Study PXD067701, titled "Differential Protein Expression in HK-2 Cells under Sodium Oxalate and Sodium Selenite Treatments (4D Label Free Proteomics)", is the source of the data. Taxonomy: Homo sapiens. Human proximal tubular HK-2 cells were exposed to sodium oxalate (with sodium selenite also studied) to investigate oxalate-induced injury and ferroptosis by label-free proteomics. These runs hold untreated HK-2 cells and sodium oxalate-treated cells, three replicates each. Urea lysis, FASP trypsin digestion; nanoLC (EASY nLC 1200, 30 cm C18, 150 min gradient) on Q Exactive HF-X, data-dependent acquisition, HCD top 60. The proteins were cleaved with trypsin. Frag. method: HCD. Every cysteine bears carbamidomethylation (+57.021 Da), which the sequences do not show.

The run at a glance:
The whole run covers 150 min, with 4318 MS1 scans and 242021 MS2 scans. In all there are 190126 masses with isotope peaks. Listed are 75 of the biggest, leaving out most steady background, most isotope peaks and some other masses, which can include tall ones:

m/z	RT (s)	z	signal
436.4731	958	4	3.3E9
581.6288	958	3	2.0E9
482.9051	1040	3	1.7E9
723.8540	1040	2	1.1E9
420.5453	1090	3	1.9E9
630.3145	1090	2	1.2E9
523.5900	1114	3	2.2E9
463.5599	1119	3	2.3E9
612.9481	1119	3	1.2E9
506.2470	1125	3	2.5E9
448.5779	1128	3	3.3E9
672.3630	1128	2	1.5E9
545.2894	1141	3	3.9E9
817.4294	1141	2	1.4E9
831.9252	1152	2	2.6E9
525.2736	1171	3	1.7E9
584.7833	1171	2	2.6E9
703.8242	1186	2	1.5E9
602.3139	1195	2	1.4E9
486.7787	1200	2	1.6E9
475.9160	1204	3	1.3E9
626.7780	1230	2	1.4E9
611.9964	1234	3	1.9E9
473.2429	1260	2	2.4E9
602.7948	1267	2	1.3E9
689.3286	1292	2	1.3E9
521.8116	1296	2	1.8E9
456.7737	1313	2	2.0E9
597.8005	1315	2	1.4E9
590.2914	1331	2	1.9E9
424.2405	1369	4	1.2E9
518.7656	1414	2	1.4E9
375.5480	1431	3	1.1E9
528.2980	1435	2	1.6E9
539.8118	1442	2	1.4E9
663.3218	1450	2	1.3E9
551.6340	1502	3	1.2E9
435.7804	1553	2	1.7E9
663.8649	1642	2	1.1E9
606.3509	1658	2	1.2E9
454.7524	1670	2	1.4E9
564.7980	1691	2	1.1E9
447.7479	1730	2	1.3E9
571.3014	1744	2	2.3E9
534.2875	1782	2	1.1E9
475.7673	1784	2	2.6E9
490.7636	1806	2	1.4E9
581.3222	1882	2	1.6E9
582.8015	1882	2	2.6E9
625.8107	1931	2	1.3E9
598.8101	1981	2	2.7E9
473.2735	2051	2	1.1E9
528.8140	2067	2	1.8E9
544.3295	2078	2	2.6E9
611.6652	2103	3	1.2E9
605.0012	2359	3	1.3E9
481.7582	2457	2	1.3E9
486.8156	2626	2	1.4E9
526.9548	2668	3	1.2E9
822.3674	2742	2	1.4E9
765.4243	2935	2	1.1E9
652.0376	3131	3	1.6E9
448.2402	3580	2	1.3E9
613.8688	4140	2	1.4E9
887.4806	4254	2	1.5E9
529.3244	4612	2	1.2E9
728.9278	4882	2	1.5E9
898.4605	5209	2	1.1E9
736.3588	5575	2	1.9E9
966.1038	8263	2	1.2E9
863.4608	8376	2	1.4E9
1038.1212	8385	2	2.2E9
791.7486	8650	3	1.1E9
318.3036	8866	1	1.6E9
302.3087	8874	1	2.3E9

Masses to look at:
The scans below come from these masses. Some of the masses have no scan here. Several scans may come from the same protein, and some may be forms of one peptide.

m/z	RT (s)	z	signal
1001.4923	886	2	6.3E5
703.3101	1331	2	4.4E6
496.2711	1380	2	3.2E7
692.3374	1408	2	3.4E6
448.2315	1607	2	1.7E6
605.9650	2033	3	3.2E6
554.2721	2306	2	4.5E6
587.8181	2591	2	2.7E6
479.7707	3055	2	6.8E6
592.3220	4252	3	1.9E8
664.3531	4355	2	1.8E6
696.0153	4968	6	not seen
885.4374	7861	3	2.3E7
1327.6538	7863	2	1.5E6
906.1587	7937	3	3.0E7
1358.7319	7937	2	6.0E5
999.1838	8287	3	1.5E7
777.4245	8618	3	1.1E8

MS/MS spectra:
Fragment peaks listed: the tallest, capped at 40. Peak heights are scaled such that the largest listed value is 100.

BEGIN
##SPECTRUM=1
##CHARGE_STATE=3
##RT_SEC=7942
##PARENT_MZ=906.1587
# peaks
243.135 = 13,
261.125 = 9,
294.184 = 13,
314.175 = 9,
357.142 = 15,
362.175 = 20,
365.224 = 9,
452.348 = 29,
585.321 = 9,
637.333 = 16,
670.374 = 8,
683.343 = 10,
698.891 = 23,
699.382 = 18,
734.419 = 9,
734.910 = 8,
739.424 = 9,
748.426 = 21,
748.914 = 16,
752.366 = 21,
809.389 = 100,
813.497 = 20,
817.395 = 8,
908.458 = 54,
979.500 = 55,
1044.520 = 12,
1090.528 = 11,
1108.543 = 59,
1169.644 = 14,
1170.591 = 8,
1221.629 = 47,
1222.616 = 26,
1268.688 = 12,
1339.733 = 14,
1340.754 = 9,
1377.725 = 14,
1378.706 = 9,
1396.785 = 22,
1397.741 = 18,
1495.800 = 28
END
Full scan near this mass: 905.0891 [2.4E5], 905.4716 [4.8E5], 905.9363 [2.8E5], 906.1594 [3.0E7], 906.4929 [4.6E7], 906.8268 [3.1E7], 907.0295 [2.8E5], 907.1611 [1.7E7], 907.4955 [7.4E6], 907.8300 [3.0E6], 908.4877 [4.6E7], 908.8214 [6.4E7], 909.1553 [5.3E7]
Peak assignments: {"y8": 809.39, "y11": 1108.54, "y10": 979.50, "y9": 908.46, "y12": 1221.63, "b14^2": 698.89, "b14": 1396.79, "y7": 752.37, "b15^2": 748.43, "int(PYT)": 362.18, "b7": 813.50, "y6": 637.33, "int(PGSD)": 357.14, "b13": 1339.73, "b11": 1169.64, "y14": 1377.73, "int(IE)": 243.14, "y2": 294.18, "b12": 1268.69, "y11-H2O": 1090.53, "int(PY)": 261.13, "b11^2": 585.32, "int(IEA)": 314.18, "b15-H2O^2": 739.42, "y3": 365.22, "b13^2": 670.37}
Peptide: KPLLPYTPGSDVAGVIEAVGDNASAFK
Confidence in the match: very high, 99%
Protein: Quinone oxidoreductase (CRYZ, Q08257)

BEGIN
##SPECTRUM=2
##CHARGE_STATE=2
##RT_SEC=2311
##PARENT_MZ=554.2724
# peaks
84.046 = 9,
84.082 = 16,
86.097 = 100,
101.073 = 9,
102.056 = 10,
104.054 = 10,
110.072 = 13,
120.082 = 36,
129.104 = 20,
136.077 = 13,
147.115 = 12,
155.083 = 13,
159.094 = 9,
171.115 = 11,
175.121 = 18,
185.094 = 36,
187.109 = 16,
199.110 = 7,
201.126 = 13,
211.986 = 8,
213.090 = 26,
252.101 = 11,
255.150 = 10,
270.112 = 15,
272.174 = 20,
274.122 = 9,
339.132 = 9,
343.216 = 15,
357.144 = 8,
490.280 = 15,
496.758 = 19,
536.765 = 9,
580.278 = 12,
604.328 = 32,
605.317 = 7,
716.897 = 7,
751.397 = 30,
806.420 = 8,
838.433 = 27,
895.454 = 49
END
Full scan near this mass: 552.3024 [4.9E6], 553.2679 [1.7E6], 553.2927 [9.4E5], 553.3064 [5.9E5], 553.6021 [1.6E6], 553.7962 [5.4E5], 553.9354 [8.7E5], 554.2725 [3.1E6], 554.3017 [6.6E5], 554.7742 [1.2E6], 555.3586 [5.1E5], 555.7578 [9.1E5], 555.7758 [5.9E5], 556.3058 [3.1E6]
Peak assignments: {"y8": 895.45, "a2": 185.09, "imm F": 120.08, "y5": 604.33, "y6": 751.40, "y7": 838.43, "b2": 213.09, "y2": 272.17, "y9^2": 496.76, "y1": 175.12, "y4": 490.28, "y3": 343.22, "b3": 270.11, "int(PG)": 155.08, "b3-H2O": 252.10, "y2-NH3": 255.15, "b4-H2O": 339.13, "b4": 357.14}
Peptide: DPGSFNFAPR
Confidence in the match: very high, 99%
Protein: Supervillin (SVIL, O95425)

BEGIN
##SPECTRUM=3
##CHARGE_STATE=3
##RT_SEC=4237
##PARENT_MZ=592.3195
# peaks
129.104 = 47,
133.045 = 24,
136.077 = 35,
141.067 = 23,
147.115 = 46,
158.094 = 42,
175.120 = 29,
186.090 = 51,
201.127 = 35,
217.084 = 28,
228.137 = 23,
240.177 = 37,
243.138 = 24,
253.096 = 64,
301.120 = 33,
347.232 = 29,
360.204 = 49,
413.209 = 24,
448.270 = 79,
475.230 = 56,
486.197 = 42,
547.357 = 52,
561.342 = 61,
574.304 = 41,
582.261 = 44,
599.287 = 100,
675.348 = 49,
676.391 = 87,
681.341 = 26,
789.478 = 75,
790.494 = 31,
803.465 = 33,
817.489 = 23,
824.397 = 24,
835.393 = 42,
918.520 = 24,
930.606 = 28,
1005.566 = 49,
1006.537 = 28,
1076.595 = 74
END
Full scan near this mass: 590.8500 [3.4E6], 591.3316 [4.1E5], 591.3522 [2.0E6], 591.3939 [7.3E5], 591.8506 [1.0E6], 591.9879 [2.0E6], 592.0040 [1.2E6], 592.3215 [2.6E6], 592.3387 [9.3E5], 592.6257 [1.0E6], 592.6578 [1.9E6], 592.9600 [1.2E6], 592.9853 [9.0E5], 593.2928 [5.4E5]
Peak assignments: no ion series assigned
Peptide: no reliable match

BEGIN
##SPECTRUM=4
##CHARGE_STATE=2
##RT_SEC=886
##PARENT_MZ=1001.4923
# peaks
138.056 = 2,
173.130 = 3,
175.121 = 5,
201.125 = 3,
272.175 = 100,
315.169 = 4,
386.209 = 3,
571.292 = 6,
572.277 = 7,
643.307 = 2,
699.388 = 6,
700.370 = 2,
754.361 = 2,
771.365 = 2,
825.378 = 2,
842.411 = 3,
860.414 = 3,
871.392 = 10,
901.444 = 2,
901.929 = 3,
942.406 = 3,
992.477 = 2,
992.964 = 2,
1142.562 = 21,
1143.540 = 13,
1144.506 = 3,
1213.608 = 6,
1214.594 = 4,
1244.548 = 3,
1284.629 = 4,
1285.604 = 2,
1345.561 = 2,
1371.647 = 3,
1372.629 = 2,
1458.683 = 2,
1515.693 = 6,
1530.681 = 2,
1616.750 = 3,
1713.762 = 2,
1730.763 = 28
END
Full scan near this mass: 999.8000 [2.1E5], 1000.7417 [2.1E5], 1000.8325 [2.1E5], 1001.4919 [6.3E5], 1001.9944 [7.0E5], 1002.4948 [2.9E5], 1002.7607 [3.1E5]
Peak assignments: {"y2": 272.18, "b19": 1730.76, "y11": 1142.56, "int(PGSSDK)": 572.28, "y5": 571.29, "y12": 1213.61, "y16": 1515.69, "y6": 699.39, "y1": 175.12, "b3": 315.17, "y13": 1284.63, "y14": 1371.65, "a2": 173.13, "b4": 386.21, "b10-H2O": 842.41, "y17": 1616.75, "b2": 201.13, "b10": 860.41, "b9-H2O": 771.37, "y8": 901.44, "y15": 1458.68, "precursor-NH3^2": 992.96, "b19-NH3": 1713.76, "precursor-H2O^2": 992.48}
Peptide: TVNATGSSAAPGSSDKPSDPR
Confidence in the match: very high, 99%
Protein: Zinc finger CCCH domain-containing protein 4 (ZC3H4, Q9UPT8)

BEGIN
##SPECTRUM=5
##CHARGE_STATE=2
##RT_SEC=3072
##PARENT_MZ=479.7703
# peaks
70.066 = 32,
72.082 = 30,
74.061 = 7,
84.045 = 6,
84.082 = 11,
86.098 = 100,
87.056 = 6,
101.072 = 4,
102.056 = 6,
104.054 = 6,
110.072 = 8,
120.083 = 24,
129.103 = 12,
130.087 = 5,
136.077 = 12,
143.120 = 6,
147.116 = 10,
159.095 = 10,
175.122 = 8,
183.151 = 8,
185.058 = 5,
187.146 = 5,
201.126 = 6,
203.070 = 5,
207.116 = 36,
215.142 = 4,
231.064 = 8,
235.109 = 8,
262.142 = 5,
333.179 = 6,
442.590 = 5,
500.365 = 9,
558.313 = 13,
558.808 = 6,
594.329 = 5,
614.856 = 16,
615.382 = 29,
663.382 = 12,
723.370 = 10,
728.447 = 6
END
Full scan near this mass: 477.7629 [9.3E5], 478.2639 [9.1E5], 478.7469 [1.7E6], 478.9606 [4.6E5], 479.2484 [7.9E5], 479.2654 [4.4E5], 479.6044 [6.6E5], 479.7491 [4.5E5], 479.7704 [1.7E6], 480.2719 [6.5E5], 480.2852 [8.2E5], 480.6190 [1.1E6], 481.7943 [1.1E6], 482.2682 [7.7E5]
Peak assignments: {"imm L/I": 86.10, "imm V": 72.08, "y5": 615.38, "y4": 500.37, "b2": 231.06, "y1": 175.12, "a2": 203.07}
Peptide: DDIDLIVR
Confidence in the match: low, 60%
Protein: Eukaryotic translation initiation factor 3 subunit D (EIF3D, O15371), if the peptide is right

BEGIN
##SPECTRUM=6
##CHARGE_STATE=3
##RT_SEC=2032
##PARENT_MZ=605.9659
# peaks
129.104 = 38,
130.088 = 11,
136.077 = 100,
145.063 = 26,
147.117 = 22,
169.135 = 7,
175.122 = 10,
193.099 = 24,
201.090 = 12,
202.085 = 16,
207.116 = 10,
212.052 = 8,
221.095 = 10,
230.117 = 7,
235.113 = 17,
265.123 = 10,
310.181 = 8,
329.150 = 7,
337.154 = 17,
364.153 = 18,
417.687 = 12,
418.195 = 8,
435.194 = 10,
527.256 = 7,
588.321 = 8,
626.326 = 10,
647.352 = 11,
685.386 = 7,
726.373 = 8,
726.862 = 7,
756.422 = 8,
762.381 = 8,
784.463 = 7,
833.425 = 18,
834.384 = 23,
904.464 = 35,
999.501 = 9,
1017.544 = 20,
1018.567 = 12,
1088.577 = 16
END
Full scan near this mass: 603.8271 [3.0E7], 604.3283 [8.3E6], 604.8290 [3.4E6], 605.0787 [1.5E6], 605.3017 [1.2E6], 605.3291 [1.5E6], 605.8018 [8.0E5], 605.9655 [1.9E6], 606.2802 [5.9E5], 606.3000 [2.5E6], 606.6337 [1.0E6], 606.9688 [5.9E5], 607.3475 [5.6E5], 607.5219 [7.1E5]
Peak assignments: {"imm Y": 136.08, "y1-H2O": 129.10, "y8": 904.46, "b2": 145.06, "int(GY-CO)": 193.10, "y1": 147.12, "y9": 1017.54, "int(YAE)": 364.15, "y7": 833.43, "y10": 1088.58, "b3": 202.09, "int(AE)": 201.09, "y1-NH3": 130.09, "y5": 647.35, "int(GY)": 221.10, "y11^2": 626.33, "int(AEYA)": 435.19, "y2": 310.18, "y6": 762.38, "y13^2": 726.37}
Peptide: SGGYAEYALAADHTVYK
Confidence in the match: very high, 99%
Protein: Quinone oxidoreductase (CRYZ, Q08257)

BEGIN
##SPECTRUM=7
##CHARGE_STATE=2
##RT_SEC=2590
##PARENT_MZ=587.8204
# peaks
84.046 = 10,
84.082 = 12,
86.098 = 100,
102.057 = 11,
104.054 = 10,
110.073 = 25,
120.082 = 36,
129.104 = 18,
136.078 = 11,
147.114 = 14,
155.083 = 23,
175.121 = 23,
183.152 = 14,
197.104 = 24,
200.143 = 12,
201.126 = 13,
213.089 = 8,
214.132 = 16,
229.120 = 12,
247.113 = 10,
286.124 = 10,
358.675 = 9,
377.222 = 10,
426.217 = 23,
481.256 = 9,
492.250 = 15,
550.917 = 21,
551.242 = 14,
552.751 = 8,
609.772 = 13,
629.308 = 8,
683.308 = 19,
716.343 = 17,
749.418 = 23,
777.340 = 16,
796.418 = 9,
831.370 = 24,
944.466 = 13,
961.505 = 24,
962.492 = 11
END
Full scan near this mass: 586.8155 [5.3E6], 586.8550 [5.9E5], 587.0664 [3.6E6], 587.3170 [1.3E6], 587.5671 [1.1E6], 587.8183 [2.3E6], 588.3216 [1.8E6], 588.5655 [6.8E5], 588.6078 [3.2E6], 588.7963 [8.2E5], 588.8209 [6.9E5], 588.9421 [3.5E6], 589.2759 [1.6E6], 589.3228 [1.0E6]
Peak assignments: {"imm L/I": 86.10, "imm F": 120.08, "b2-NH3": 197.10, "y8": 961.51, "b4": 426.22, "y6": 749.42, "y1": 175.12, "b2": 214.13, "b9-NH3^2": 492.25, "y8-NH3": 944.47, "y8^2": 481.26, "b7": 796.42, "int(PD)": 213.09}
Peptide: GRPDWAIFGR
Confidence in the match: low, 45%
Protein: Supervillin (SVIL, O95425), if the peptide is right

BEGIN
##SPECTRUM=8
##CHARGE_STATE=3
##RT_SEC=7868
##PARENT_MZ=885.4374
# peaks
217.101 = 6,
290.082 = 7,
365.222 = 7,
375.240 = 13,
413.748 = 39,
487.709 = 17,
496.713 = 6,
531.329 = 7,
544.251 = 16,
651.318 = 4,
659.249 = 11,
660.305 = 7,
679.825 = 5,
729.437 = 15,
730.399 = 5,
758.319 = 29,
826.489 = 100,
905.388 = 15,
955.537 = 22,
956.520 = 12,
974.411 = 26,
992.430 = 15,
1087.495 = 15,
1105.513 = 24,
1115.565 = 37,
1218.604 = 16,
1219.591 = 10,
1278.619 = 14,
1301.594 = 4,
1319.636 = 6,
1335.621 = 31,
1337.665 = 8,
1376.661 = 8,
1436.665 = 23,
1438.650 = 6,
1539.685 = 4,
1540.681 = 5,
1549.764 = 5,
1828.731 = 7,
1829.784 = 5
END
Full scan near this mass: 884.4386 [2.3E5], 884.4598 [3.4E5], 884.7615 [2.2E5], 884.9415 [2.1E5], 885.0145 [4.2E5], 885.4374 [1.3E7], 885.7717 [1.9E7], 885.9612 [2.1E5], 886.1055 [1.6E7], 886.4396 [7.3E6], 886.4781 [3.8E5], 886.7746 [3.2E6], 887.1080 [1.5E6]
Peak assignments: {"y8": 826.49, "y8^2": 413.75, "y10": 1115.57, "y12": 1335.62, "b7": 758.32, "b9-H2O": 974.41, "b10": 1105.51, "y13": 1436.67, "y9": 955.54, "b9-H2O^2": 487.71, "b11": 1218.60, "b10-H2O^2": 544.25, "b8": 905.39, "b9": 992.43, "y7": 729.44, "b10-H2O": 1087.50, "y11": 1278.62, "y3": 375.24, "b6": 659.25, "b13": 1376.66, "y7^2": 365.22, "int(CE)": 290.08, "y5": 531.33, "b12": 1319.64, "b9^2": 496.71, "y14": 1549.76, "b13-H2O^2": 679.83, "b12-H2O^2": 651.32}
Peptide: HGGEDYVFSLLTGYCEPPTGVSLR
Confidence in the match: very high, 99%
Protein: Cytochrome c1, heme protein, mitochondrial (CYC1, P08574)

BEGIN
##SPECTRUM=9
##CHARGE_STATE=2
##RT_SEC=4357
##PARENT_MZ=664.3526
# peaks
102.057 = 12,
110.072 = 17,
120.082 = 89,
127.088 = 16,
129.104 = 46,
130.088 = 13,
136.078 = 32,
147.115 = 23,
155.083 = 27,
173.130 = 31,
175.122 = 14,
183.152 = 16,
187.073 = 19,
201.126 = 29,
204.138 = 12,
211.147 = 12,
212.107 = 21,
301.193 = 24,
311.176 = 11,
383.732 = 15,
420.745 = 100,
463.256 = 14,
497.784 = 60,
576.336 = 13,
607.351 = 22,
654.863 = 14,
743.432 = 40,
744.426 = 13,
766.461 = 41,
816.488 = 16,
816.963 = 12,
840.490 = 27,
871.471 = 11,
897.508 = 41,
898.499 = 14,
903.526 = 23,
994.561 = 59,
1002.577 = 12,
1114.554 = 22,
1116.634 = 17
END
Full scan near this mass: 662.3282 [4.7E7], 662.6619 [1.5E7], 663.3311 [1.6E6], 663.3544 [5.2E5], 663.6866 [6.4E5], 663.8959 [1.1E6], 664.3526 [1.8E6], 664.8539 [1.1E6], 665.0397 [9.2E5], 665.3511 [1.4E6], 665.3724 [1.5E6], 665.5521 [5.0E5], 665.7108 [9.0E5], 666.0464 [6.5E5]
Peak assignments: {"y8^2": 420.75, "imm F": 120.08, "y10^2": 497.78, "y10": 994.56, "y9": 897.51, "y7": 743.43, "y8": 840.49, "int(PG)": 155.08, "b2": 187.07, "int(PG-CO)": 127.09, "y1": 175.12, "a1": 102.06}
Peptide: EGFPGPPGFIGPR
Confidence in the match: very high, 99%
Protein: Collagen alpha-2(IV) chain (COL4A2, P08572)

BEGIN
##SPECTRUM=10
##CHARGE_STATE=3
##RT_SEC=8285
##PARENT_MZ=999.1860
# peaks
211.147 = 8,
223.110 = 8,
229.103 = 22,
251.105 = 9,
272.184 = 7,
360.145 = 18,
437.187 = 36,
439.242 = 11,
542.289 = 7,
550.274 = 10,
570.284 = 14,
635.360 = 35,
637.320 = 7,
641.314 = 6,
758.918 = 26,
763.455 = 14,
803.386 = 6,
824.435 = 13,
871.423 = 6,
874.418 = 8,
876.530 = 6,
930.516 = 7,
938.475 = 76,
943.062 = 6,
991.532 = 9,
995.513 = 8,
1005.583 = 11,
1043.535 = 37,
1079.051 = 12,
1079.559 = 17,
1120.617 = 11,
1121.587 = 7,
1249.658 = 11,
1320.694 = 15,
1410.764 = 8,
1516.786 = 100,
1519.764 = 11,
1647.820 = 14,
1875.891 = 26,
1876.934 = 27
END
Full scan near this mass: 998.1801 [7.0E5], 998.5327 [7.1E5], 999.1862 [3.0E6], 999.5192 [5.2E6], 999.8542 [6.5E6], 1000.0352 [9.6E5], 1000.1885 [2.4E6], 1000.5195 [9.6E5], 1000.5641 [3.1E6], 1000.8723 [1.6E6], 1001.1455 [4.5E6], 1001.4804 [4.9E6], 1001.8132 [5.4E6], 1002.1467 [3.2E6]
Peak assignments: {"y13": 1516.79, "y16^2": 938.48, "y18^2": 1043.54, "b3": 437.19, "y5": 635.36, "b17": 1875.89, "y13^2": 758.92, "int(PM)": 229.10, "int(PMM)": 360.15, "y19^2 isotope": 1079.56, "y11": 1320.69, "int(PLPMM)": 570.28, "y6": 763.46, "y14": 1647.82, "y14^2": 824.44, "y19^2": 1079.05, "y9": 1120.62, "int(PLPM)": 439.24, "y10": 1249.66, "y8": 1005.58, "b4": 550.27, "b2": 251.11, "int(PL)": 211.15, "a2": 223.11, "y7": 876.53}
Peptide: SYWLSTTAPLPMMPVAEDEIKPYISR
Confidence in the match: very high, 99%
Protein: Collagen alpha-2(IV) chain (COL4A2, P08572)

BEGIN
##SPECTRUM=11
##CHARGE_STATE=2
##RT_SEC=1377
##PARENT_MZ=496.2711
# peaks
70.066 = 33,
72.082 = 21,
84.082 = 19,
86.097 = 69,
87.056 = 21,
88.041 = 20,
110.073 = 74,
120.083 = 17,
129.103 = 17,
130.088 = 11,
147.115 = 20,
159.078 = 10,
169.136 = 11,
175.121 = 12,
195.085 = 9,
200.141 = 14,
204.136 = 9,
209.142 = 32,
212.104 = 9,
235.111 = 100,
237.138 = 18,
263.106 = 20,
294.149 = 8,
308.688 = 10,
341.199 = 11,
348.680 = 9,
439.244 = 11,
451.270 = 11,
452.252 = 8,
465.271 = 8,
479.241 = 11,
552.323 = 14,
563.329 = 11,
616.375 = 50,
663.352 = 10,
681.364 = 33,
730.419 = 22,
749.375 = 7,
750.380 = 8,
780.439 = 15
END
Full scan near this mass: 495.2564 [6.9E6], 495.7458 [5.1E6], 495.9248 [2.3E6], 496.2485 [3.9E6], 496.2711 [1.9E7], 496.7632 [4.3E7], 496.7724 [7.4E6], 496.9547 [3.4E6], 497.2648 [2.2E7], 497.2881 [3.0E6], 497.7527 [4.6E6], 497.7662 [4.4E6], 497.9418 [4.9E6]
Peak assignments: {"imm L/I": 86.10, "imm P": 70.07, "y5": 681.36, "imm V": 72.08, "a1": 87.06, "y6": 780.44, "y4": 552.32, "y1": 175.12, "y3": 451.27, "y7^2": 439.24, "y5-H2O": 663.35, "b2": 212.10, "b3-NH3": 294.15}
Peptide: NPVETYIR
Confidence in the match: very high, 99%
Protein: Quinone oxidoreductase (CRYZ, Q08257)

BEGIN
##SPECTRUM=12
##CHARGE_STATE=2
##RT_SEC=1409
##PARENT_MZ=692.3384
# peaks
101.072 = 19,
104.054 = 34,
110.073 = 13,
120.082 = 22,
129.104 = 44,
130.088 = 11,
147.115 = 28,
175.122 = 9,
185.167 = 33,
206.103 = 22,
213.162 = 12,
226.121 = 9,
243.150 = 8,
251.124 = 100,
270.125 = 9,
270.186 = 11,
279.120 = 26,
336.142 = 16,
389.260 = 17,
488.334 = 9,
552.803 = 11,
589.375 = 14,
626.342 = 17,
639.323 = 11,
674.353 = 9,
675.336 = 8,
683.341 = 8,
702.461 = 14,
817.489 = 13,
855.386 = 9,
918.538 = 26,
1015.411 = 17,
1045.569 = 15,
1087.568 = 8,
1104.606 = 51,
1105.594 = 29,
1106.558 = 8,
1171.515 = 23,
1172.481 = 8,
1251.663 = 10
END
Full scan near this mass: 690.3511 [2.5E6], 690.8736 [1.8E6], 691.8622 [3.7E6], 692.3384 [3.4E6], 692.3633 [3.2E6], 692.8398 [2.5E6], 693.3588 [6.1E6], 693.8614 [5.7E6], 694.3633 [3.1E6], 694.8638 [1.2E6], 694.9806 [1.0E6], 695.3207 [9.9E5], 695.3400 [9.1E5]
Peak assignments: {"y1-H2O": 129.10, "a2": 185.17, "y1": 147.12, "y10": 1171.52, "y8": 1015.41, "b2": 213.16, "b3": 270.19, "y1-NH3": 130.09, "y7": 855.39, "b6-H2O": 674.35, "precursor-H2O^2": 683.34}
Peptide: LVGVCYTEDEAK
Confidence in the match: high, 90%
Protein: Cytochrome c1, heme protein, mitochondrial (CYC1, P08574)

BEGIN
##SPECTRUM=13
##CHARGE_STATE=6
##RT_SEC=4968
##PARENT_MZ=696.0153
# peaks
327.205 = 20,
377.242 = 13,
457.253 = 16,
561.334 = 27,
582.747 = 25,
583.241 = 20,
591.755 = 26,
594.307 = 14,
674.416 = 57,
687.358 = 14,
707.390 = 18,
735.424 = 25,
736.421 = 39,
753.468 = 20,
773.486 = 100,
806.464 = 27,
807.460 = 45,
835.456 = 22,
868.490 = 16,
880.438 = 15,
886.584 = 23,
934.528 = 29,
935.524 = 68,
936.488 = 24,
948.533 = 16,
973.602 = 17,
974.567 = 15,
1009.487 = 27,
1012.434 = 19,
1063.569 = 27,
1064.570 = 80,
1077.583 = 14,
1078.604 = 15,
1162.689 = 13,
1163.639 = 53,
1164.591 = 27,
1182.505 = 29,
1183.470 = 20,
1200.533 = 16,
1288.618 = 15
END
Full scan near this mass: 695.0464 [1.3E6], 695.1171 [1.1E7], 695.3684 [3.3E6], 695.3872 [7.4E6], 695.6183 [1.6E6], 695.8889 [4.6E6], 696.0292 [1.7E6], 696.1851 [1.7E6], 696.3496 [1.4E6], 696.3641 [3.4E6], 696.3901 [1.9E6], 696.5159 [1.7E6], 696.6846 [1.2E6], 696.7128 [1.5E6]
Peak assignments: {"y6": 835.46, "y5": 707.39, "y3": 457.25, "y7": 948.53, "y4": 594.31, "y8": 1077.58}
Peptide: NTVHDQEHIMEHLEGVINKPEAEMSPQELQLHYFK
Confidence in the match: low, 60%
Protein: Multiple coagulation factor deficiency protein 2 (MCFD2, Q8NI22), if the peptide is right

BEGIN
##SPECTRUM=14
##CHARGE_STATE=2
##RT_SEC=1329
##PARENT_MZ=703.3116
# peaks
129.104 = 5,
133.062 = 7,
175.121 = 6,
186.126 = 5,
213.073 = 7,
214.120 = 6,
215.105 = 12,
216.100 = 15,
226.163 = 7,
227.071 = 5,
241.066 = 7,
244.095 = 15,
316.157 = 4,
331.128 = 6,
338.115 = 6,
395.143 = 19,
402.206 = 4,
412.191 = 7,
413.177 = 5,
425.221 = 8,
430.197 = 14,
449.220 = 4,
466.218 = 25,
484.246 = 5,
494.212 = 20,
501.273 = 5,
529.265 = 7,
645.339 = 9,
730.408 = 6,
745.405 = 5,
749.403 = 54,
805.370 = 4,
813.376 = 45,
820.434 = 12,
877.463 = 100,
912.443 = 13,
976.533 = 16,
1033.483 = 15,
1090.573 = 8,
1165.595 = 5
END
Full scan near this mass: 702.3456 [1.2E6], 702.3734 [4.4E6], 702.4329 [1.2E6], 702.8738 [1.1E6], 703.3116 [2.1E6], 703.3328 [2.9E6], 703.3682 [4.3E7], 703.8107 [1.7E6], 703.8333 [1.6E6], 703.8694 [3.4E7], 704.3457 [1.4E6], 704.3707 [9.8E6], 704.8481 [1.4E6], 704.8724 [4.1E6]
Peak assignments: {"y9": 1033.48, "a2": 216.10, "b2": 244.10, "y6": 645.34, "y1-H2O": 129.10, "b2-NH3": 227.07, "y7": 805.37, "y4": 449.22}
Peptide: DQEPMCPVGMNK
Confidence in the match: high, 85%
Protein: Collagen alpha-2(IV) chain (COL4A2, P08572)

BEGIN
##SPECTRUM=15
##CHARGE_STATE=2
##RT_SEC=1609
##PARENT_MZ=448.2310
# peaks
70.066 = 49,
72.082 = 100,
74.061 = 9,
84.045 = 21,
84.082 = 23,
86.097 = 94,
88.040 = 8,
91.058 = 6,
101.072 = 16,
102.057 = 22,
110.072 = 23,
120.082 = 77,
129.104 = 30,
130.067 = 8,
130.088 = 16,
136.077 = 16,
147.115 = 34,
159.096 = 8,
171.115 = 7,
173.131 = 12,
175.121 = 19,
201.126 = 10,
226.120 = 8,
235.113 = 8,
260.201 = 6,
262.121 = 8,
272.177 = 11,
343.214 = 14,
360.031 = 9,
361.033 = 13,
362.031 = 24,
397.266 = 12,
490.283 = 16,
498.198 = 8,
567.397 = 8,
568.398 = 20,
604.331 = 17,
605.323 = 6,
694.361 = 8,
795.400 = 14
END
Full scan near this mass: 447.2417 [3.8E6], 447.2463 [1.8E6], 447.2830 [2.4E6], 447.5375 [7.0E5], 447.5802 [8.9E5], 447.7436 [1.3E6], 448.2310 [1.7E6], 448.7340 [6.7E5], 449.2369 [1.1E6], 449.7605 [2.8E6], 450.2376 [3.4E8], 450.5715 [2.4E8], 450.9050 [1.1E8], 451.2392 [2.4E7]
Compared with scan 2, the neutral mass is about 212.08 Da lighter. Shared peaks include that scan's y1, y2, y3, y4 and y5.
Peak assignments: {"imm F": 120.08, "imm P": 70.07, "y1": 175.12, "y5": 604.33, "y4": 490.28, "y3": 343.21, "y2": 272.18}
Peptide: GSFNFAPR
Confidence in the match: high, 90%
Protein: Supervillin (SVIL, O95425)

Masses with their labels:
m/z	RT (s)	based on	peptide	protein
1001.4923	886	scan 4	TVNATGSSAAPGSSDKPSDPR	ZC3H4
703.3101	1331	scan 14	DQEPMCPVGMNK	COL4A2
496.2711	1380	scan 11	NPVETYIR	CRYZ
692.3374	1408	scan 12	LVGVCYTEDEAK	CYC1
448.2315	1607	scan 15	GSFNFAPR	SVIL
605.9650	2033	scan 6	SGGYAEYALAADHTVYK	CRYZ
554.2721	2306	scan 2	DPGSFNFAPR	SVIL
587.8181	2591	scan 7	GRPDWAIFGR (only a guess)	SVIL, if the peptide is right
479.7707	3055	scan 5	DDIDLIVR (uncertain)	EIF3D, if the peptide is right
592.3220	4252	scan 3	not assigned	-
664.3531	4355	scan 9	EGFPGPPGFIGPR	COL4A2
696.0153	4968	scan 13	NTVHDQEHIMEHLEGVINKPEAEMSPQELQLHYFK (uncertain)	MCFD2, if the peptide is right
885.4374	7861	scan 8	HGGEDYVFSLLTGYCEPPTGVSLR	CYC1
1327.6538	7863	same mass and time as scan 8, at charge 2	HGGEDYVFSLLTGYCEPPTGVSLR	CYC1
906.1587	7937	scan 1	KPLLPYTPGSDVAGVIEAVGDNASAFK	CRYZ
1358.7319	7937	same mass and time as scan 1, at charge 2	KPLLPYTPGSDVAGVIEAVGDNASAFK	CRYZ
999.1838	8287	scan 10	SYWLSTTAPLPMMPVAEDEIKPYISR	COL4A2
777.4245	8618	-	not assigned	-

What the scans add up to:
- Scans 1, 6 and 11: 3 peptides of Quinone oxidoreductase (CRYZ, Q08257). These scans cover residues 48-55, 62-88 and 100-116 of its 329 residues.
- Scans 2 and 15: 2 peptides of Supervillin (SVIL, O95425). These scans cover residues 1993-2002 of its 2214 residues. Scan 7 may belong here too.
- Scans 8 and 12: 2 peptides of Cytochrome c1, heme protein, mitochondrial (CYC1, P08574). These scans cover residues 135-146 and 205-228 of its 325 residues.
- Scans 9, 10 and 14: 3 peptides of Collagen alpha-2(IV) chain (COL4A2, P08572). These scans cover residues 728-740, 1499-1510 and 1564-1589 of its 1712 residues.